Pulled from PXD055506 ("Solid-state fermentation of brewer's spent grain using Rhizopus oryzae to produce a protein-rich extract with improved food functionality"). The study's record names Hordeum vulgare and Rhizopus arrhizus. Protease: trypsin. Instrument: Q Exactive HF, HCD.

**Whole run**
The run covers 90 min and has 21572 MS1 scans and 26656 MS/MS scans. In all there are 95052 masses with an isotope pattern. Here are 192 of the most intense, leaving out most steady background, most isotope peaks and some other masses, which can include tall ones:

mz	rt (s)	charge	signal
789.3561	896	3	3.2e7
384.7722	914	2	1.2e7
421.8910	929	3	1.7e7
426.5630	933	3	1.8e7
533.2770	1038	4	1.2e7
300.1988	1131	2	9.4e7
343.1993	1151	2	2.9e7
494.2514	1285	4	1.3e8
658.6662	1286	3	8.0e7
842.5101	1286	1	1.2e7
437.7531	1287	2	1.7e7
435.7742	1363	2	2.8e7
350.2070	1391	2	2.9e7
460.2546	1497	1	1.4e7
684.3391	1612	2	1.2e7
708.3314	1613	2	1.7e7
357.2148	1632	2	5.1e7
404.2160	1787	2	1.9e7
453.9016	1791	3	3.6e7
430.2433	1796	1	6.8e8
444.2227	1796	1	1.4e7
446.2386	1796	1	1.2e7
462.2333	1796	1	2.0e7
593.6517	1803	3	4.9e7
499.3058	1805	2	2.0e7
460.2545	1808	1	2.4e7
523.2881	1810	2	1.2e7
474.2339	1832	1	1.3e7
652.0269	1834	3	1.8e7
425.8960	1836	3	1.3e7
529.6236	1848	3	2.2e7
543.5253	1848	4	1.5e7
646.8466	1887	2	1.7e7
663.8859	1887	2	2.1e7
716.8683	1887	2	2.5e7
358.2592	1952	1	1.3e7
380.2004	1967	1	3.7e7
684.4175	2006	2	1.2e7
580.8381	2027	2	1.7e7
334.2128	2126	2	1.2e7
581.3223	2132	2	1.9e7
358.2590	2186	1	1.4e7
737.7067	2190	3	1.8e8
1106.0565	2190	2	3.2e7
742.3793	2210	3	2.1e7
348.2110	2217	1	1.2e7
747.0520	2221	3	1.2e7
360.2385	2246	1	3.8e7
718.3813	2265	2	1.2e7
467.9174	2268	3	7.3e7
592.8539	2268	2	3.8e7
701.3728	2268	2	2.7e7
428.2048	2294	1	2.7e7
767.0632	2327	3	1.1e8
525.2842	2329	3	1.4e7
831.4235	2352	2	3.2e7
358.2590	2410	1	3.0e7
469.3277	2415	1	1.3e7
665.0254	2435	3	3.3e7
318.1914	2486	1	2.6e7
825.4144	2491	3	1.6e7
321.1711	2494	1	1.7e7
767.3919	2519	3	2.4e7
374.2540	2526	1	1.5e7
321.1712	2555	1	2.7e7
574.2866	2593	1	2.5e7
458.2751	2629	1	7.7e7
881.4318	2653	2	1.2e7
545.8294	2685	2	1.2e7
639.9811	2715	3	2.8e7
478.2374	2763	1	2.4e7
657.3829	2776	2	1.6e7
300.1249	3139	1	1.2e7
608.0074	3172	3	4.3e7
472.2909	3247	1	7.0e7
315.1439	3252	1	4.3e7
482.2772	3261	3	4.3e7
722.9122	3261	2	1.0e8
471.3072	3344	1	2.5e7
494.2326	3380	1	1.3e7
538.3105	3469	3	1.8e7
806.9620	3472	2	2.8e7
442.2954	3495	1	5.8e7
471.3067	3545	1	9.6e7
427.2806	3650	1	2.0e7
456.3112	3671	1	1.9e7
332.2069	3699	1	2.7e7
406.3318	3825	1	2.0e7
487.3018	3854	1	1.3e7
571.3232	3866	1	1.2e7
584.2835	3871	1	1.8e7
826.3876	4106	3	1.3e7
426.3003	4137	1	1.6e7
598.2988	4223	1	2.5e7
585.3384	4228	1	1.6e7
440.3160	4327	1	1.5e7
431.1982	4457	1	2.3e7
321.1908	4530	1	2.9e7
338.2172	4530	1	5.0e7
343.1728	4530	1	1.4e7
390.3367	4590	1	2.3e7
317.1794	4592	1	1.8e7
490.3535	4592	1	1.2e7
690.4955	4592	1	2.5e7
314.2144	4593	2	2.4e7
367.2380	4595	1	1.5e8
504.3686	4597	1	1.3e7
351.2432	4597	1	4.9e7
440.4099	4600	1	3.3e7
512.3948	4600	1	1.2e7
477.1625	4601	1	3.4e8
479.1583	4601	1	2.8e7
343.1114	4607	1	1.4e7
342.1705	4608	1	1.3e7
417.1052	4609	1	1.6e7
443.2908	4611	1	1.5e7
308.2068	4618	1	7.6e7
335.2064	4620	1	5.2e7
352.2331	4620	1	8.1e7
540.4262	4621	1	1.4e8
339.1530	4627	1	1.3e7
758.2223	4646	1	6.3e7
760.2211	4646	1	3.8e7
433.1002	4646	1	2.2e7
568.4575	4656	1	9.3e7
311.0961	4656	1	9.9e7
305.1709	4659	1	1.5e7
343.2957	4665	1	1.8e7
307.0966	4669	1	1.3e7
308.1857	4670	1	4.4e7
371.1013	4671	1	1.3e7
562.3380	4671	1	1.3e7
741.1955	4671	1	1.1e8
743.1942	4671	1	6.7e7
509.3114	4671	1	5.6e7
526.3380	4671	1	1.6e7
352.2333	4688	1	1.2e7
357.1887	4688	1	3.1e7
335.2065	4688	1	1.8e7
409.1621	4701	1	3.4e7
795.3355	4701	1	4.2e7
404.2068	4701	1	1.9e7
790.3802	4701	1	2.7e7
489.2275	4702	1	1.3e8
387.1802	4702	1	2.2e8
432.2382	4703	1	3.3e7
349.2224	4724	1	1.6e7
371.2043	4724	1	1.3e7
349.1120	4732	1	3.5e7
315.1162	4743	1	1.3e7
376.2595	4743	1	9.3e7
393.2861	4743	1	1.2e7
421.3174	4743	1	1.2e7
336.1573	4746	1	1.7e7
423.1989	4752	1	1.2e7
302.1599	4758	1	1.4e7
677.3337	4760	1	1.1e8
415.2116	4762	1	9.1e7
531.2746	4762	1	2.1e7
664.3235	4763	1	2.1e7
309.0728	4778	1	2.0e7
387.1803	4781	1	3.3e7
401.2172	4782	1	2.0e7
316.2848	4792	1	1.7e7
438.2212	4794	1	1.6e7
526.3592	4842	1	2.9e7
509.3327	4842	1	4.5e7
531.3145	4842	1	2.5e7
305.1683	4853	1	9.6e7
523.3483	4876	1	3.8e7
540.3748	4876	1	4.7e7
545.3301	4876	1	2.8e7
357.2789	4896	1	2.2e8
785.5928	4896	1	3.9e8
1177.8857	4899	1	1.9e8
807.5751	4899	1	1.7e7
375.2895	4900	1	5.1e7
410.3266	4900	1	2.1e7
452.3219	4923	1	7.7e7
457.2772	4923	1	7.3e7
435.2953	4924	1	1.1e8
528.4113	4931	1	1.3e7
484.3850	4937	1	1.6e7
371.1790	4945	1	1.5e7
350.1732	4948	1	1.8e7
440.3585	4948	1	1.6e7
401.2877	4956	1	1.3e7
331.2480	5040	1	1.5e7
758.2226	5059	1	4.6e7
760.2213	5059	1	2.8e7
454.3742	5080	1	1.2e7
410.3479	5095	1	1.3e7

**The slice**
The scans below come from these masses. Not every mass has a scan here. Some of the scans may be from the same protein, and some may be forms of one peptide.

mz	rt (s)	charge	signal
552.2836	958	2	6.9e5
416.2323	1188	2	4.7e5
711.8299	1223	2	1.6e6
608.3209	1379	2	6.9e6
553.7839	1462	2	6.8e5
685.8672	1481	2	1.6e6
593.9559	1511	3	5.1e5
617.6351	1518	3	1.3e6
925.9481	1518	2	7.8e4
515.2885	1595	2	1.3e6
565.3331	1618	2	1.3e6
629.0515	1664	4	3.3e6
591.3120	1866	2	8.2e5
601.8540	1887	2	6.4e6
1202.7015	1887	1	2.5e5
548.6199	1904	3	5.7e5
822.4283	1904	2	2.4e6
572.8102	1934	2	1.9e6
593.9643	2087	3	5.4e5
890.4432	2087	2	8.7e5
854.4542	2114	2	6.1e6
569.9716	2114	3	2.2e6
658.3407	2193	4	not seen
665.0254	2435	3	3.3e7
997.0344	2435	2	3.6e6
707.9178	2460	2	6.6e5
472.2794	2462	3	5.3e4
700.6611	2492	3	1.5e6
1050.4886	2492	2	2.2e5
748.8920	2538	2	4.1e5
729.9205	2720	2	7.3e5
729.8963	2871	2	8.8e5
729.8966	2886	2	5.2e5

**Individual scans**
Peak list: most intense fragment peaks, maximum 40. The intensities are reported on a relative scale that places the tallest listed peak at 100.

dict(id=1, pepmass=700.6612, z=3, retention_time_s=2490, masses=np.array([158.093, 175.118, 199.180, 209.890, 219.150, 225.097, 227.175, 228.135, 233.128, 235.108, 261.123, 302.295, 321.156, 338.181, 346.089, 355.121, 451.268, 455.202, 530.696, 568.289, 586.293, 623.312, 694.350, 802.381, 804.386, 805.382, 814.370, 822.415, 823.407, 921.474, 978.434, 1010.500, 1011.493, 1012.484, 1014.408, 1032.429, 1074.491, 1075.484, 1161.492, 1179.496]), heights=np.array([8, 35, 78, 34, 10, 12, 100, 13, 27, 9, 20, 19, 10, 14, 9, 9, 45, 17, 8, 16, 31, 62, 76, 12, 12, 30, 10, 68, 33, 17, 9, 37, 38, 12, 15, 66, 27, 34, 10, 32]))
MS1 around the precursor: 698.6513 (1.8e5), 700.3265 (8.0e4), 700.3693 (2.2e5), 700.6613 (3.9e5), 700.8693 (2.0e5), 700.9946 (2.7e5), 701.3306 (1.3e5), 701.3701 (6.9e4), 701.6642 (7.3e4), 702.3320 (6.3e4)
Ions assigned:
175.12	y1
338.18	y2
451.27	y3
623.31	y5
694.35	y6
822.42	y7
921.47	y8
814.37	y14^2+
225.10	b2
586.29	b5
802.38	b7
1032.43	b9
1179.50	b10
158.09	y1-NH3
321.16	y2-NH3
804.39	y7-H2O
805.38	y7-NH3
455.20	b4-H2O
568.29	b5-H2O
1014.41	b9-H2O
1161.49	b10-H2O
228.14	int(VQ)
235.11	int(SF)
346.09	int(DDD)
Candidate sequences:
1) HSFTLTDDDFVQAGDLYR [high]
From: Catalase (G6F51_001936, A0A9P6YL23)

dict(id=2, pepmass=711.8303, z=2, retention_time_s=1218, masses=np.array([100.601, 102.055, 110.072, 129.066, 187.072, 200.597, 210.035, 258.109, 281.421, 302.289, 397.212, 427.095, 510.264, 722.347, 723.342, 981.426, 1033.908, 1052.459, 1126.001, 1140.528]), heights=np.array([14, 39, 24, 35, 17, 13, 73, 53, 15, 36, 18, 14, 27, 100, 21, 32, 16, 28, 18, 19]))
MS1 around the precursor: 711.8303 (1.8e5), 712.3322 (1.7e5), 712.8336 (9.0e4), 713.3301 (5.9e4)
Ions assigned:
510.26	y4
722.35	y6
981.43	y9
1052.46	y10
129.07	b2
258.11	b3
187.07	int(GE)
102.06	Imm-E
Candidate sequences:
1) AGELAGSDPDYATR [fairly high]
From: Catalase (G6F51_001936, A0A9P6YL23)

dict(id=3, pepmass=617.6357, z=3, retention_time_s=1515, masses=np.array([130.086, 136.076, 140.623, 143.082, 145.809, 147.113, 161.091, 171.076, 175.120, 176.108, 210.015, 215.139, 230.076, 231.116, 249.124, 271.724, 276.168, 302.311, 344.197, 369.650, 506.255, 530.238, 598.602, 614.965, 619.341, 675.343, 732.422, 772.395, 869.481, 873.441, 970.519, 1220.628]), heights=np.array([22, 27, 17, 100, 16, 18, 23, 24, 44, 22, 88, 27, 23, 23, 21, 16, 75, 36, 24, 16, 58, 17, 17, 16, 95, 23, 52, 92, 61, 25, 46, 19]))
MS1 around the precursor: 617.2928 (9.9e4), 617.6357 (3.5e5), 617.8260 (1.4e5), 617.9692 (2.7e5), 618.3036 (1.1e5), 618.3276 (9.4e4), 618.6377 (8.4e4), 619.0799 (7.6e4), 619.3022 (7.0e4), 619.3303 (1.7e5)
Ions assigned:
175.12	y1
276.17	y2
506.26	y4
619.34	y5
732.42	y6
869.48	y7
970.52	y8
1220.63	y10
143.08	b2
215.14	int(LT)
230.08	int(ND)
136.08	Imm-Y
Candidate sequences:
1) AASTNDASYTHILTETR [high]
From: Probable enoyl-CoA hydratase, mitochondrial (G6F64_002412, A0A9P6XG88)

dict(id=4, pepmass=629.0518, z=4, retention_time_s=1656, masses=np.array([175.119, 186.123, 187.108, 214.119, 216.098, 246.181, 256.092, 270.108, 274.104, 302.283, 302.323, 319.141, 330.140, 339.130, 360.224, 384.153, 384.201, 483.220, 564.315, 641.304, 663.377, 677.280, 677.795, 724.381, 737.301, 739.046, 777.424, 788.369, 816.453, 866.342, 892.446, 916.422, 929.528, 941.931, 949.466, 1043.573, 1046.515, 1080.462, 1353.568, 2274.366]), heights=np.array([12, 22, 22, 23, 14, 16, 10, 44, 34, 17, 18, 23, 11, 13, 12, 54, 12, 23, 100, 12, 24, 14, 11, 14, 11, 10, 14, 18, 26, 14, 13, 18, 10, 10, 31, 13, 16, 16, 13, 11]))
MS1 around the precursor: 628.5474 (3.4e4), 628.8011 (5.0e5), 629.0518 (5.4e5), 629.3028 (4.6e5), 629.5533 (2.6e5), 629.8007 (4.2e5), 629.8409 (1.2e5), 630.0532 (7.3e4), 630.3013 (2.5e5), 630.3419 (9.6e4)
Ions assigned:
246.18	y2
360.22	y3
564.32	y5
663.38	y6
777.42	y7
892.45	y8
949.47	y9
1046.52	y10
187.11	b2
737.30	b6
866.34	b7
1080.46	b9
1353.57	b12
677.28	b12^2+
256.09	int(SEG-H2O)
270.11	int(PGD)
274.10	int(SEG)
319.14	int(GFN)
384.15	int(PGDN)
483.22	int(PGDNV)
Candidate sequences:
1) SVEM(+15.99)HHETLSEGLPGDNVGFNVK at M+1 [high]
From: Elongation factor 1-alpha (A0A7D5PP02)

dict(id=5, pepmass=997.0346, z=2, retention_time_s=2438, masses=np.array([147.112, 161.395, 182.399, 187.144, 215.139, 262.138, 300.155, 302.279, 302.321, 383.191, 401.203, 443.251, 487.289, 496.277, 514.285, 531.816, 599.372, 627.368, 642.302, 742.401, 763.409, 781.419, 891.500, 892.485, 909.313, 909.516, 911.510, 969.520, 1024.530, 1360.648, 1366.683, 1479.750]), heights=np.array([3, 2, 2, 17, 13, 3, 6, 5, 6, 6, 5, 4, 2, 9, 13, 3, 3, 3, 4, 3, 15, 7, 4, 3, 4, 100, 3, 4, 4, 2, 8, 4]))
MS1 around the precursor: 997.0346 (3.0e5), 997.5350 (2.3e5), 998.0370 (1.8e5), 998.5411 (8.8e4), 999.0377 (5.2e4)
Ions assigned:
147.11	y1
262.14	y2
909.52	y8
1024.53	y9
1366.68	y12
215.14	b2
443.25	b4
514.29	b5
627.37	b6
742.40	b7
969.52	b9
891.50	y8-H2O
892.49	y8-NH3
496.28	b5-H2O
187.14	a2
599.37	a6
300.16	int(LDA)
Candidate sequences:
1) TLLDAIDNIDPPTRPVDK [high]
From: Elongation factor 1-alpha (A0A7D5PP02)

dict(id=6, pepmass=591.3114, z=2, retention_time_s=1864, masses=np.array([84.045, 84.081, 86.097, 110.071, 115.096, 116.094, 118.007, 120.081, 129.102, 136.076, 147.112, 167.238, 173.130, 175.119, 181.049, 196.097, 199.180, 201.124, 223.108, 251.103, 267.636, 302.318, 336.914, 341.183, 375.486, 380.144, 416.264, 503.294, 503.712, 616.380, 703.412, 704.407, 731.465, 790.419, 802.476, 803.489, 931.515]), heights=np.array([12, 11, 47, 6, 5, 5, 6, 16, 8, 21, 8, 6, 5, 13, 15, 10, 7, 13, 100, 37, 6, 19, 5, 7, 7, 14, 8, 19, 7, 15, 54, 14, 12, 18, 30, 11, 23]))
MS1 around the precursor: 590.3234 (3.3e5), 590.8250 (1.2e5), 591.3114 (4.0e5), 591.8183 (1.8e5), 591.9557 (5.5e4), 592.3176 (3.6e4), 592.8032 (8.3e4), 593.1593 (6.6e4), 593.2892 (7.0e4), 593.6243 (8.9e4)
Ions assigned:
175.12	y1
416.26	y4
503.29	y5
616.38	y6
703.41	y7
802.48	y8
931.52	y9
251.10	b2
380.14	b3
223.11	a2
173.13	int(SL-CO)
201.12	int(SL)
84.05	Imm-E-H2O
86.10	Imm-L/I
136.08	Imm-Y
Candidate sequences:
1) SYEVSLSAGLR [high]
From: Probable enoyl-CoA hydratase, mitochondrial (G6F64_002412, A0A9P6XG88)

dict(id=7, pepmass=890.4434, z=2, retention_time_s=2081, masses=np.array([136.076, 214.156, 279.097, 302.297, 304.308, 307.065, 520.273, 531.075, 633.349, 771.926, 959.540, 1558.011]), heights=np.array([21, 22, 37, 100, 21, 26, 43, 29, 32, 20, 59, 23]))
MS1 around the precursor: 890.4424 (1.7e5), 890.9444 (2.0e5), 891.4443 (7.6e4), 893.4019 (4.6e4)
Ions assigned:
520.27	y5
633.35	y6
959.54	y10
279.10	b2
136.08	Imm-Y
Candidate sequences:
1) YDADENIGAVVITGSQK [fairly high]
From: Probable enoyl-CoA hydratase, mitochondrial (G6F64_002412, A0A9P6XG88)

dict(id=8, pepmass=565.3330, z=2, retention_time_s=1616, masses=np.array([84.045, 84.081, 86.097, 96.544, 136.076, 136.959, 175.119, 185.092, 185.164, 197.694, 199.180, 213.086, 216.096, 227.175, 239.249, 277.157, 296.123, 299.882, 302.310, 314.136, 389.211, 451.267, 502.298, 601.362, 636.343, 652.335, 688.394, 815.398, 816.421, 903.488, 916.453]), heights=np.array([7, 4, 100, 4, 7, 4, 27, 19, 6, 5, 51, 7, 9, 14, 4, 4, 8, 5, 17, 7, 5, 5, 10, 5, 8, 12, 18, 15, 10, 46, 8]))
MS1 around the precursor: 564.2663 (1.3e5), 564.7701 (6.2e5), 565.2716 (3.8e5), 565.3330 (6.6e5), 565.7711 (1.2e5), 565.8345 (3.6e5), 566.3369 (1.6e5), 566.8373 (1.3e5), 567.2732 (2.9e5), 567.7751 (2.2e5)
Ions assigned:
175.12	y1
389.21	y3
502.30	y4
601.36	y5
688.39	y6
903.49	y8
227.18	b2
199.18	a2
216.10	int(SQ)
84.05	Imm-Q-NH3
86.10	Imm-L/I
Candidate sequences:
1) LISQSVLVDR [high]
From: 40S ribosomal protein S25 (G6F51_008070, A0A9P6Y8D1)

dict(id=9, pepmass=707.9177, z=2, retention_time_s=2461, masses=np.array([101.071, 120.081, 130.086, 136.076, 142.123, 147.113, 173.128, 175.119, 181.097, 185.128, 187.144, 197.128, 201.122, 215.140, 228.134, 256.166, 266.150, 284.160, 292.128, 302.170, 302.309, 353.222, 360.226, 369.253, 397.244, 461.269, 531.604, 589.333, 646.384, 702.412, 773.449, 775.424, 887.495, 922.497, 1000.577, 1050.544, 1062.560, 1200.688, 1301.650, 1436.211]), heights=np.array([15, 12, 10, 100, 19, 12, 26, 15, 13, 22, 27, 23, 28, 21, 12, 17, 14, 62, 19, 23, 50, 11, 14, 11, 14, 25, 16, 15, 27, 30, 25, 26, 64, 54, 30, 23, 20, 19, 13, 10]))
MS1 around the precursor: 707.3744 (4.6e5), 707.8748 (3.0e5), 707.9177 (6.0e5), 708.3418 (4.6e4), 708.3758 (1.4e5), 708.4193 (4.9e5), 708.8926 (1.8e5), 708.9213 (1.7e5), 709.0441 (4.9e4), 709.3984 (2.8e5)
Ions assigned:
147.11	y1
360.23	y3
461.27	y4
589.33	y5
702.41	y6
773.45	y7
887.50	y8
1000.58	y9
1200.69	y11
215.14	b2
302.17	b3
130.09	y1-NH3
197.13	b2-H2O
284.16	b3-H2O
397.24	b4-H2O
187.14	a2
173.13	int(SL-CO)
185.13	int(AL)
201.12	int(SL)
228.13	int(LN)
101.07	Imm-Q
Candidate sequences:
1) LTSLLNALQTNVK [high]
From: RRM domain-containing protein (G6F51_009261, A0A9P7C7G3)

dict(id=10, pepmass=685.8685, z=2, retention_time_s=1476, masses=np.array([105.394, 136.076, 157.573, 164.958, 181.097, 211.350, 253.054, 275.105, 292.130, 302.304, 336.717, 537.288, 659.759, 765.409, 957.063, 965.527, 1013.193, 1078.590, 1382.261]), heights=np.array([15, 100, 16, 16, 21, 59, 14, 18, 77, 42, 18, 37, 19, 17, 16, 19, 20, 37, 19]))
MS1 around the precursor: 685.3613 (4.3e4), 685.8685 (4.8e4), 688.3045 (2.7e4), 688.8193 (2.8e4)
Ions assigned:
537.29	y5
765.41	y7
965.53	y9
1078.59	y10
292.13	b2
275.11	b2-NH3
136.08	Imm-Y
Candidate sequences:
1) YQITVIDAPGHR at M+1 [fairly high]
From: Elongation factor 1-alpha (A0A7D5PP02)

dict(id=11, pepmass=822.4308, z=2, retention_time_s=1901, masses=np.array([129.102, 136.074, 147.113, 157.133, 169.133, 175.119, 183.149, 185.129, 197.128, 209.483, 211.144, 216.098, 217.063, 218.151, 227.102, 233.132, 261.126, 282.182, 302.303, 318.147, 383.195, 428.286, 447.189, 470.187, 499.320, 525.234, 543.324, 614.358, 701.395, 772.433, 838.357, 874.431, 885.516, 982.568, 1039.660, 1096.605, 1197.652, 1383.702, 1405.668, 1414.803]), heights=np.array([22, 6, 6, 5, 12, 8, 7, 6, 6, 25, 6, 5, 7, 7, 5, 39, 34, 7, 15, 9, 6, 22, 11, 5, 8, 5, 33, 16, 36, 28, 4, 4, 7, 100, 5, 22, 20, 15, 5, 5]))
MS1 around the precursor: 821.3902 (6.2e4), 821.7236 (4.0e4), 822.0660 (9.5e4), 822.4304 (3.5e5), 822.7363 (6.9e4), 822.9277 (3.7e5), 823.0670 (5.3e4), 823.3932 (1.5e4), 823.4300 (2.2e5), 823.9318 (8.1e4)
Ions assigned:
175.12	y1
543.32	y5
614.36	y6
701.40	y7
772.43	y8
885.52	y9
982.57	y10
1096.61	y11
1197.65	y12
1383.70	y14
261.13	b2
318.15	b3
447.19	b4
197.13	b2-CH4SO
383.20	b4-CH4SO
233.13	a2
157.13	int(LA-CO)
183.15	int(PL-CO)
185.13	int(LA)
211.14	int(PL)
216.10	int(TN)
282.18	int(PLA)
Candidate sequences:
1) M(+15.99)LGETNPLASAPGTIR [fairly high]
From: Nucleoside diphosphate kinase (G6F51_005874, A0A9P7CB84)

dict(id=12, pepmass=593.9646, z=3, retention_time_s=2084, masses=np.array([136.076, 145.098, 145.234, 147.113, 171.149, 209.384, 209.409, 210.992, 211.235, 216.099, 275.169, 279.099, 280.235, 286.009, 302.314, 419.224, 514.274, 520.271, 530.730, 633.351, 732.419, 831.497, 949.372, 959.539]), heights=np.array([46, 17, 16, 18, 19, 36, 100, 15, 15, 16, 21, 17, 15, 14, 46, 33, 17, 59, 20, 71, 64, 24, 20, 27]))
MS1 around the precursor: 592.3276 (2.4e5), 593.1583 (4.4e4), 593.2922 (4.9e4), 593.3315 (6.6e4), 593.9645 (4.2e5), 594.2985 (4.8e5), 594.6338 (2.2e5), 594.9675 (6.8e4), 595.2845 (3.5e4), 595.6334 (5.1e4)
The same neutral mass as scan 7, at another charge and at about the same time. Recurring here: scan 7's b2, y5, y6 and y10.
Ions assigned:
147.11	y1
275.17	y2
419.22	y4
520.27	y5
633.35	y6
732.42	y7
831.50	y8
959.54	y10
279.10	b2
949.37	b9
216.10	int(SQ)
136.08	Imm-Y
Candidate sequences:
1) YDADENIGAVVITGSQK [high]
From: Probable enoyl-CoA hydratase, mitochondrial (G6F64_002412, A0A9P6XG88)

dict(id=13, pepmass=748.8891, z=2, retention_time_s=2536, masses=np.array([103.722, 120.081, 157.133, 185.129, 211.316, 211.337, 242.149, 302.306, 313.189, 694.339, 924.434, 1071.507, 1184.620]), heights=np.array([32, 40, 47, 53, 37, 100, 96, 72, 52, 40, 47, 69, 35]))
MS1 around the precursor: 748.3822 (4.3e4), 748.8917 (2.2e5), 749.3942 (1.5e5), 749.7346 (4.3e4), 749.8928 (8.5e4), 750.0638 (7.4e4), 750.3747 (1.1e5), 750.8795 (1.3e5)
Ions assigned:
694.34	y5
924.43	y7
1071.51	y8
185.13	b2
242.15	b3
313.19	b4
157.13	a2
120.08	Imm-F
Candidate sequences:
1) ALGALFTENEIYR [high]
From: Glucose-6-phosphate 1-dehydrogenase (G6F64_007674, A0A9P6X6Z0)

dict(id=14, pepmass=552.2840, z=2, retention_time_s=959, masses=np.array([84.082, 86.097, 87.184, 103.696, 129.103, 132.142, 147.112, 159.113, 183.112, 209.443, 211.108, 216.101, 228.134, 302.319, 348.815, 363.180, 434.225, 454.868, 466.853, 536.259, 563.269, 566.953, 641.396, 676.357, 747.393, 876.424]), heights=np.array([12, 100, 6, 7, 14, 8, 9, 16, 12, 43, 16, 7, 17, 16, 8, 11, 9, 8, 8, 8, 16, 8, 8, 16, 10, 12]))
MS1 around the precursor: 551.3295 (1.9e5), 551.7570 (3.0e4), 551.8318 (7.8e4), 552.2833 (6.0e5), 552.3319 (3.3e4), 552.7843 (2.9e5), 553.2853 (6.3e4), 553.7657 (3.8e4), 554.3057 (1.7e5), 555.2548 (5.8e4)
Ions assigned:
147.11	y1
434.23	y4
563.27	y5
676.36	y6
747.39	y7
876.42	y8
228.13	b2
129.10	y1-H2O
211.11	b2-NH3
84.08	Imm-K-NH3
86.10	Imm-L/I
Candidate sequences:
1) LNEAIEASEK [high]
From: Glucose-6-phosphate 1-dehydrogenase (G6F64_007674, A0A9P6X6Z0)

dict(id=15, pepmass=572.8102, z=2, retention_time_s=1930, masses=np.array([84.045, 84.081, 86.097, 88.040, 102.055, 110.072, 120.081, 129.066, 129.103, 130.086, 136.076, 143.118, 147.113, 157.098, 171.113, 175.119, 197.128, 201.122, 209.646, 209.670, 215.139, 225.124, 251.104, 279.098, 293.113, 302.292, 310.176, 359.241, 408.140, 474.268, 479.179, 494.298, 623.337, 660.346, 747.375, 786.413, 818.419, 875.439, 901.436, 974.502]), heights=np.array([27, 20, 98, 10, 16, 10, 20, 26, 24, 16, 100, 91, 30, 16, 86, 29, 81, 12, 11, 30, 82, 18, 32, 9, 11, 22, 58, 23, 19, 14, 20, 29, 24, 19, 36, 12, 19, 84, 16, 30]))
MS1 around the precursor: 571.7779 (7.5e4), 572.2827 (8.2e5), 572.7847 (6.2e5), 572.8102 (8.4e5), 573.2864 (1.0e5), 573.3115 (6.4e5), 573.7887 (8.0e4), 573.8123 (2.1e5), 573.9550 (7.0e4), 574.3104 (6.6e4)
Ions assigned:
175.12	y1
359.24	y3
474.27	y4
660.35	y5
747.38	y6
818.42	y7
875.44	y8
974.50	y9
171.11	b2
143.12	a2
86.10	Imm-L/I
88.04	Imm-D
Candidate sequences:
1) AVVGASWDAIR [high]
From: Large ribosomal subunit protein eL24-related N-terminal domain-containing protein (G6F51_009398, A0A9P6Y442)

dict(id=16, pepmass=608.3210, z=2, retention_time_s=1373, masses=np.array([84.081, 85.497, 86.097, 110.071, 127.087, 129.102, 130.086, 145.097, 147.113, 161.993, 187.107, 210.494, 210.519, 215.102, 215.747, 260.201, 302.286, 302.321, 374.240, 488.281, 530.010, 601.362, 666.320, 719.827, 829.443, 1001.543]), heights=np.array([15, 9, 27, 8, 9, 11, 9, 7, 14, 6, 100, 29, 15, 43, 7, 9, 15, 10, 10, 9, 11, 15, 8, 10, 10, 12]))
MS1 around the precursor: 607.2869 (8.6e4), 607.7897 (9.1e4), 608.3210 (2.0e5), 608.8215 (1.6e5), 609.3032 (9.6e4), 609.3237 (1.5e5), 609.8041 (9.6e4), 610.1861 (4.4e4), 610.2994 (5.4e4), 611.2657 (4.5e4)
Ions assigned:
147.11	y1
260.20	y2
374.24	y3
488.28	y4
601.36	y5
829.44	y7
1001.54	y9
215.10	b2
129.10	y1-H2O
130.09	y1-NH3
187.11	a2
84.08	Imm-K-NH3
86.10	Imm-L/I
Candidate sequences:
1) DVATNNLNNLK [high]
From: Uncharacterized protein (G6F51_001765, A0A9P6YLE3)

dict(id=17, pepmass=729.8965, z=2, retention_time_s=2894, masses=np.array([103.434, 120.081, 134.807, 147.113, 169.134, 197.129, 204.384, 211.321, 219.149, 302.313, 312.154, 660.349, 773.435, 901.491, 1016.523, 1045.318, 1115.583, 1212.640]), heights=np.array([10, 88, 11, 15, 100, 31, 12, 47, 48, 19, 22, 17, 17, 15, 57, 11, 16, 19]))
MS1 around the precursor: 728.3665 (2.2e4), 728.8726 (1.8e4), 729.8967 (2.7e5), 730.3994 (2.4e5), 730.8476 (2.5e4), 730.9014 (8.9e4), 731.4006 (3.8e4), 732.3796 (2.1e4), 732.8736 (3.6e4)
Ions assigned:
147.11	y1
660.35	y6
773.44	y7
901.49	y8
1016.52	y9
1115.58	y10
1212.64	y11
219.15	a2
169.13	int(PV-CO)
197.13	int(PV)
312.15	int(PVD)
120.08	Imm-F
Candidate sequences:
1) VFPVDQLVDEAVK [high]
From: Probable enoyl-CoA hydratase, mitochondrial (G6F64_002412, A0A9P6XG88)

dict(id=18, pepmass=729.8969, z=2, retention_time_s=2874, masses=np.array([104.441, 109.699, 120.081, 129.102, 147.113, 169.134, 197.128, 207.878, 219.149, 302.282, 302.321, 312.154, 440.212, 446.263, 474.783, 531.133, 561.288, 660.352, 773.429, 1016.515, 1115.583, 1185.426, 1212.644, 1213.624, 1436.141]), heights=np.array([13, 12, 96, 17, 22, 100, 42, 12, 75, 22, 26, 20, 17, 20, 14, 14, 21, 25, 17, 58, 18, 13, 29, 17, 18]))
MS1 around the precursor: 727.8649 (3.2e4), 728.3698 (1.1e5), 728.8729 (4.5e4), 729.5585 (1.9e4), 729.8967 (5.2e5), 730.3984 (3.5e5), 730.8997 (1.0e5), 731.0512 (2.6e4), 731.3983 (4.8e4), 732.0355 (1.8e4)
Same precursor as scan 17 and at about the same time. Recurring here: that scan's y1, y6, y7, y9, y10 and y11.
Ions assigned:
147.11	y1
446.26	y4
561.29	y5
660.35	y6
773.43	y7
1016.52	y9
1115.58	y10
1212.64	y11
1213.62	b11
129.10	y1-H2O
219.15	a2
169.13	int(PV-CO)
197.13	int(PV)
312.15	int(PVD)
440.21	int(PVDQ)
120.08	Imm-F
Candidate sequences:
1) VFPVDQLVDEAVK [high]
From: Probable enoyl-CoA hydratase, mitochondrial (G6F64_002412, A0A9P6XG88)

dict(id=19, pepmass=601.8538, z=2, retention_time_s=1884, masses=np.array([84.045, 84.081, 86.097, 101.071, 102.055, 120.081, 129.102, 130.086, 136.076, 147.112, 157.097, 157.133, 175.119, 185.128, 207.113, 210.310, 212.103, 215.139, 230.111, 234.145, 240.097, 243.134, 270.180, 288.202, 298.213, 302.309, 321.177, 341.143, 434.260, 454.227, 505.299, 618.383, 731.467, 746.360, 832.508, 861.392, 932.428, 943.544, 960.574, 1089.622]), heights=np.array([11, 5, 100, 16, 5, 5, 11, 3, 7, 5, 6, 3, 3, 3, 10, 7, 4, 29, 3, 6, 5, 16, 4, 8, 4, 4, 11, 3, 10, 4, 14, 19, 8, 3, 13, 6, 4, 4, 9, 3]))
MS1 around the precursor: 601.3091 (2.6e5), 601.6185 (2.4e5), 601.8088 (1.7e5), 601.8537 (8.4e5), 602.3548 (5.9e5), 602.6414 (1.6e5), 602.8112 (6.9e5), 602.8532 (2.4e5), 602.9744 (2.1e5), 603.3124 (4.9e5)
Ions assigned:
147.11	y1
234.15	y2
321.18	y3
434.26	y4
505.30	y5
618.38	y6
731.47	y7
832.51	y8
960.57	y9
1089.62	y10
243.13	b2
129.10	y1-H2O
130.09	y1-NH3
943.54	y9-NH3
454.23	b4-H2O
215.14	a2
157.13	int(LA-CO)
185.13	int(LA)
212.10	int(QT-H2O)
230.11	int(QT)
298.21	int(ILA)
84.05	Imm-E-H2O
84.08	Imm-K-NH3
86.10	Imm-L/I
101.07	Imm-Q
102.06	Imm-E
Candidate sequences:
1) IEQTILALSSK [high]
From: Catalase (G6F51_001936, A0A9P6YL23)

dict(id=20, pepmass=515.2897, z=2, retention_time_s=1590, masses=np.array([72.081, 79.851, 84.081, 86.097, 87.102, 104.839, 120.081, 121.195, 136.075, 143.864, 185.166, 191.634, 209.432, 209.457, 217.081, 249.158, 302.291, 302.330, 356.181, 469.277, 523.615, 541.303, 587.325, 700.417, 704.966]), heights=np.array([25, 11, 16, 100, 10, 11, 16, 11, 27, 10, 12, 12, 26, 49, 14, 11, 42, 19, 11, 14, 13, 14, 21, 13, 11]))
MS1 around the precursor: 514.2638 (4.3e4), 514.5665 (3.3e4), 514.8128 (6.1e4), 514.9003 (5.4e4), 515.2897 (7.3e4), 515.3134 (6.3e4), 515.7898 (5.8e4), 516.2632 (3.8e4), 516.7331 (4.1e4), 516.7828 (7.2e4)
Ions assigned:
587.33	y5
700.42	y6
217.08	b2
86.10	Imm-L/I
87.10	Imm-L/I isotope
Candidate sequences:
1) TDLINNIAR [medium]
From: Catalase (G6F51_001936, A0A9P6YL23), if the peptide is right

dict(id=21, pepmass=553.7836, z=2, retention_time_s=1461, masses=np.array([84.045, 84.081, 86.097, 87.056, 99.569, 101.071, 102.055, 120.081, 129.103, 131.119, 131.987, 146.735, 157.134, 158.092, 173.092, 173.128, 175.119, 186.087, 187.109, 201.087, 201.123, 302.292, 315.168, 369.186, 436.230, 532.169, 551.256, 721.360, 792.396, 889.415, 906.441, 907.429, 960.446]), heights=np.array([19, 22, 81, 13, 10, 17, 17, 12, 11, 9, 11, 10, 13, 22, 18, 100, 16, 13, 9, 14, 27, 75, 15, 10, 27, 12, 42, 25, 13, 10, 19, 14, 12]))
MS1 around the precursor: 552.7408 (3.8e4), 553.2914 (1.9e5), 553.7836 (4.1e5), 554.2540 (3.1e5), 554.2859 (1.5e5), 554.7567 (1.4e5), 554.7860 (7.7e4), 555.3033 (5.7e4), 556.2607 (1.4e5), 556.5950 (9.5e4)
Ions assigned:
175.12	y1
436.23	y4
551.26	y5
721.36	y7
792.40	y8
906.44	y9
201.12	b2
315.17	b3
158.09	y1-NH3
889.42	y9-NH3
173.13	a2
186.09	int(NA)
86.10	Imm-L/I
87.06	Imm-N
120.08	Imm-F
Candidate sequences:
1) TVNAGIN(+0.98)GFGR [high]
From: Glyceraldehyde-3-phosphate dehydrogenase (G6F64_000857, A0A9P6XJJ9)

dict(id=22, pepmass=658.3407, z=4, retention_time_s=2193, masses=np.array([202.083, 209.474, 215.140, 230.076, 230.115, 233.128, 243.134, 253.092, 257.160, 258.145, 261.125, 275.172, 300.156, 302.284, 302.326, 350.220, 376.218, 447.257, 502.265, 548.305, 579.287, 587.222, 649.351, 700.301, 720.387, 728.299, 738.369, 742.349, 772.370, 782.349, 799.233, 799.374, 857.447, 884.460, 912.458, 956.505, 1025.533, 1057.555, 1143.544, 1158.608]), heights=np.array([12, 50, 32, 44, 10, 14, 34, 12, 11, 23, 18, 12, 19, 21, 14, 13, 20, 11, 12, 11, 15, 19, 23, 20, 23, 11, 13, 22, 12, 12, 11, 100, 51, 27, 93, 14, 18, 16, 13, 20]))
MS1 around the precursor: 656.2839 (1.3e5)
Ions assigned:
275.17	y2
376.22	y3
447.26	y4
548.31	y5
649.35	y6
720.39	y7
857.45	y8
956.51	y9
1057.56	y10
1158.61	y11
738.37	y14^2+
350.22	b3
233.13	b4^2+
579.29	b5
742.35	b6
799.37	b7
912.46	b8
1025.53	b9
257.16	y2-H2O
258.15	y2-NH3
782.35	b7-NH3
884.46	a8
202.08	int(DN-CO)
215.14	int(LE-CO)
230.08	int(DN)
230.12	int(TQ)
243.13	int(LE)
253.09	int(HD)
261.13	int(LM(+15.99))
300.16	int(LEG)
Candidate sequences:
1) VIHDNYGILEGLM(+15.99)TTVHATTATQK at M+1 [high]
From: Glyceraldehyde-3-phosphate dehydrogenase (G6F64_000857, A0A9P6XJJ9)

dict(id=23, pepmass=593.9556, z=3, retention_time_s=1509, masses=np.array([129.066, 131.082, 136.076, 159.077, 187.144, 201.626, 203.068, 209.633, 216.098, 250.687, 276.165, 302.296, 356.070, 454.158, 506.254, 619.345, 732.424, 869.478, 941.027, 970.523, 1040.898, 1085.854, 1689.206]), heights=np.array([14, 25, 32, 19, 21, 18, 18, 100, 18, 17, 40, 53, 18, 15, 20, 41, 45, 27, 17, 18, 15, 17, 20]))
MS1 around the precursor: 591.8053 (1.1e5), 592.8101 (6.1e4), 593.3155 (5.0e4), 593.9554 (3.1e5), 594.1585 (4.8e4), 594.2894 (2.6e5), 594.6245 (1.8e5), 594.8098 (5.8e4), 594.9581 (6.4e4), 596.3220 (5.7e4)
Compared with scan 3, this peptide measures about 71.04 Da lighter. Shared peaks include scan 3's y2, y4, y5, y6, y7 and y8.
Ions assigned:
276.17	y2
506.25	y4
619.35	y5
732.42	y6
869.48	y7
970.52	y8
159.08	b2
131.08	a2
216.10	int(TN)
136.08	Imm-Y
Candidate sequences:
1) ASTNDASYTHILTETR [fairly high]
From: Probable enoyl-CoA hydratase, mitochondrial (G6F64_002412, A0A9P6XG88)

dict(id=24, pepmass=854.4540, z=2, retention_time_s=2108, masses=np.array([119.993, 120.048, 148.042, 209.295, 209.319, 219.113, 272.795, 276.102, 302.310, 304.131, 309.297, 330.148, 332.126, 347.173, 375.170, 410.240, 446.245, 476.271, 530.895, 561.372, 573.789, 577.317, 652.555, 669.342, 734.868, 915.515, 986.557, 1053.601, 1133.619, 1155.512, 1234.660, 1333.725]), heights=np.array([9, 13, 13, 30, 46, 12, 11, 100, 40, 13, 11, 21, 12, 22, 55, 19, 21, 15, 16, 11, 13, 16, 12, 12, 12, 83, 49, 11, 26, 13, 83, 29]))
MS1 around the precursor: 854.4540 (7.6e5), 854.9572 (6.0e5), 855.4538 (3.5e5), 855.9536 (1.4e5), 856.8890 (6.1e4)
Ions assigned:
476.27	y4
577.32	y5
915.52	y9
986.56	y10
1133.62	y11
1234.66	y12
1333.73	y13
276.10	b3
375.17	b4
410.24	b5-CH4SO
347.17	a4
219.11	int(FA)
304.13	int(GM(+15.99)V)
Candidate sequences:
1) AGM(+15.99)VVTFAPAAVTTEVK [high]
From: Elongation factor 1-alpha (A0A7D5PP02)

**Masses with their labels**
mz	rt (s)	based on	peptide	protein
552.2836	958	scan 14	LNEAIEASEK	Glucose-6-phosphate 1-dehydrogenase (A0A9P6X6Z0)
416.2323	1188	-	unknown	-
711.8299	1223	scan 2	AGELAGSDPDYATR	Catalase (A0A9P6YL23)
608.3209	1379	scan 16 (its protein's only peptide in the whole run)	DVATNNLNNLK	Uncharacterized protein (A0A9P6YLE3) (rests on one peptide)
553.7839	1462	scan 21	TVNAGIN(+0.98)GFGR	Glyceraldehyde-3-phosphate dehydrogenase (A0A9P6XJJ9)
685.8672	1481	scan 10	YQITVIDAPGHR at M+1	Elongation factor 1-alpha (A0A7D5PP02)
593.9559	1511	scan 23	ASTNDASYTHILTETR	Probable enoyl-CoA hydratase, mitochondrial (A0A9P6XG88)
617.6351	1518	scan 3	AASTNDASYTHILTETR	Probable enoyl-CoA hydratase, mitochondrial (A0A9P6XG88)
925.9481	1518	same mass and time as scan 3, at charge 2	AASTNDASYTHILTETR	Probable enoyl-CoA hydratase, mitochondrial (A0A9P6XG88)
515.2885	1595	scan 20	TDLINNIAR (uncertain)	Catalase (A0A9P6YL23), if the peptide is right
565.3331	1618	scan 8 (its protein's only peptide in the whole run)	LISQSVLVDR	40S ribosomal protein S25 (A0A9P6Y8D1) (rests on one peptide)
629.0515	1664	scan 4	SVEM(+15.99)HHETLSEGLPGDNVGFNVK at M+1	Elongation factor 1-alpha (A0A7D5PP02)
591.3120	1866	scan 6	SYEVSLSAGLR	Probable enoyl-CoA hydratase, mitochondrial (A0A9P6XG88)
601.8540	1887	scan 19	IEQTILALSSK	Catalase (A0A9P6YL23)
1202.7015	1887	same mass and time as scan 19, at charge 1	IEQTILALSSK	Catalase (A0A9P6YL23)
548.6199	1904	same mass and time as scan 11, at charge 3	M(+15.99)LGETNPLASAPGTIR	Nucleoside diphosphate kinase (A0A9P7CB84)
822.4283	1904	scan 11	M(+15.99)LGETNPLASAPGTIR	Nucleoside diphosphate kinase (A0A9P7CB84)
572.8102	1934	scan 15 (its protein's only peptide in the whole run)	AVVGASWDAIR	Large ribosomal subunit protein eL24-related N-terminal domain-containing protein (A0A9P6Y442) (rests on one peptide)
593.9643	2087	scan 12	YDADENIGAVVITGSQK	Probable enoyl-CoA hydratase, mitochondrial (A0A9P6XG88)
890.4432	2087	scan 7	YDADENIGAVVITGSQK	Probable enoyl-CoA hydratase, mitochondrial (A0A9P6XG88)
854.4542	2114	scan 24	AGM(+15.99)VVTFAPAAVTTEVK	Elongation factor 1-alpha (A0A7D5PP02)
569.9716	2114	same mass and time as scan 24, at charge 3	AGM(+15.99)VVTFAPAAVTTEVK	Elongation factor 1-alpha (A0A7D5PP02)
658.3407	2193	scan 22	VIHDNYGILEGLM(+15.99)TTVHATTATQK at M+1	Glyceraldehyde-3-phosphate dehydrogenase (A0A9P6XJJ9)
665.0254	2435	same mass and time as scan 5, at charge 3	TLLDAIDNIDPPTRPVDK	Elongation factor 1-alpha (A0A7D5PP02)
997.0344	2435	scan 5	TLLDAIDNIDPPTRPVDK	Elongation factor 1-alpha (A0A7D5PP02)
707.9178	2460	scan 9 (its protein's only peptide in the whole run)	LTSLLNALQTNVK	RRM domain-containing protein (A0A9P7C7G3) (rests on one peptide)
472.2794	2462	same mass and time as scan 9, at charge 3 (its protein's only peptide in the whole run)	LTSLLNALQTNVK	RRM domain-containing protein (A0A9P7C7G3) (rests on one peptide)
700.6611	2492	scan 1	HSFTLTDDDFVQAGDLYR	Catalase (A0A9P6YL23)
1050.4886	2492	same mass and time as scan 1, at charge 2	HSFTLTDDDFVQAGDLYR	Catalase (A0A9P6YL23)
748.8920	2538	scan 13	ALGALFTENEIYR	Glucose-6-phosphate 1-dehydrogenase (A0A9P6X6Z0)
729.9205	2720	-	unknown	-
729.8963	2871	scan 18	VFPVDQLVDEAVK	Probable enoyl-CoA hydratase, mitochondrial (A0A9P6XG88)
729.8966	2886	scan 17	VFPVDQLVDEAVK	Probable enoyl-CoA hydratase, mitochondrial (A0A9P6XG88)

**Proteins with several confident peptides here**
- Scans 1, 2 and 19: 3 peptides of Catalase (G6F51_001936, A0A9P6YL23). These scans cover residues 229-242, 412-429 and 473-483 of its 484 residues. Scan 20 may belong here too.
- Scans 3, 6, 7, 12, 17, 18 and 23: 5 peptides of Probable enoyl-CoA hydratase, mitochondrial (G6F64_002412, A0A9P6XG88). These scans cover residues 34-50, 82-98, 219-231 and 254-264 of its 297 residues.
- Scans 4, 5, 10 and 24: 4 peptides of Elongation factor 1-alpha (A0A7D5PP02). These scans cover residues 75-86, 215-232 and 262-301 of its 424 residues.
- Scans 13 and 14: 2 peptides of Glucose-6-phosphate 1-dehydrogenase (G6F64_007674, A0A9P6X6Z0). These scans cover residues 107-116 and 175-187 of its 508 residues.
- Scans 21 and 22: 2 peptides of Glyceraldehyde-3-phosphate dehydrogenase (G6F64_000857, A0A9P6XJJ9). These scans cover residues 2-12 and 162-185 of its 338 residues.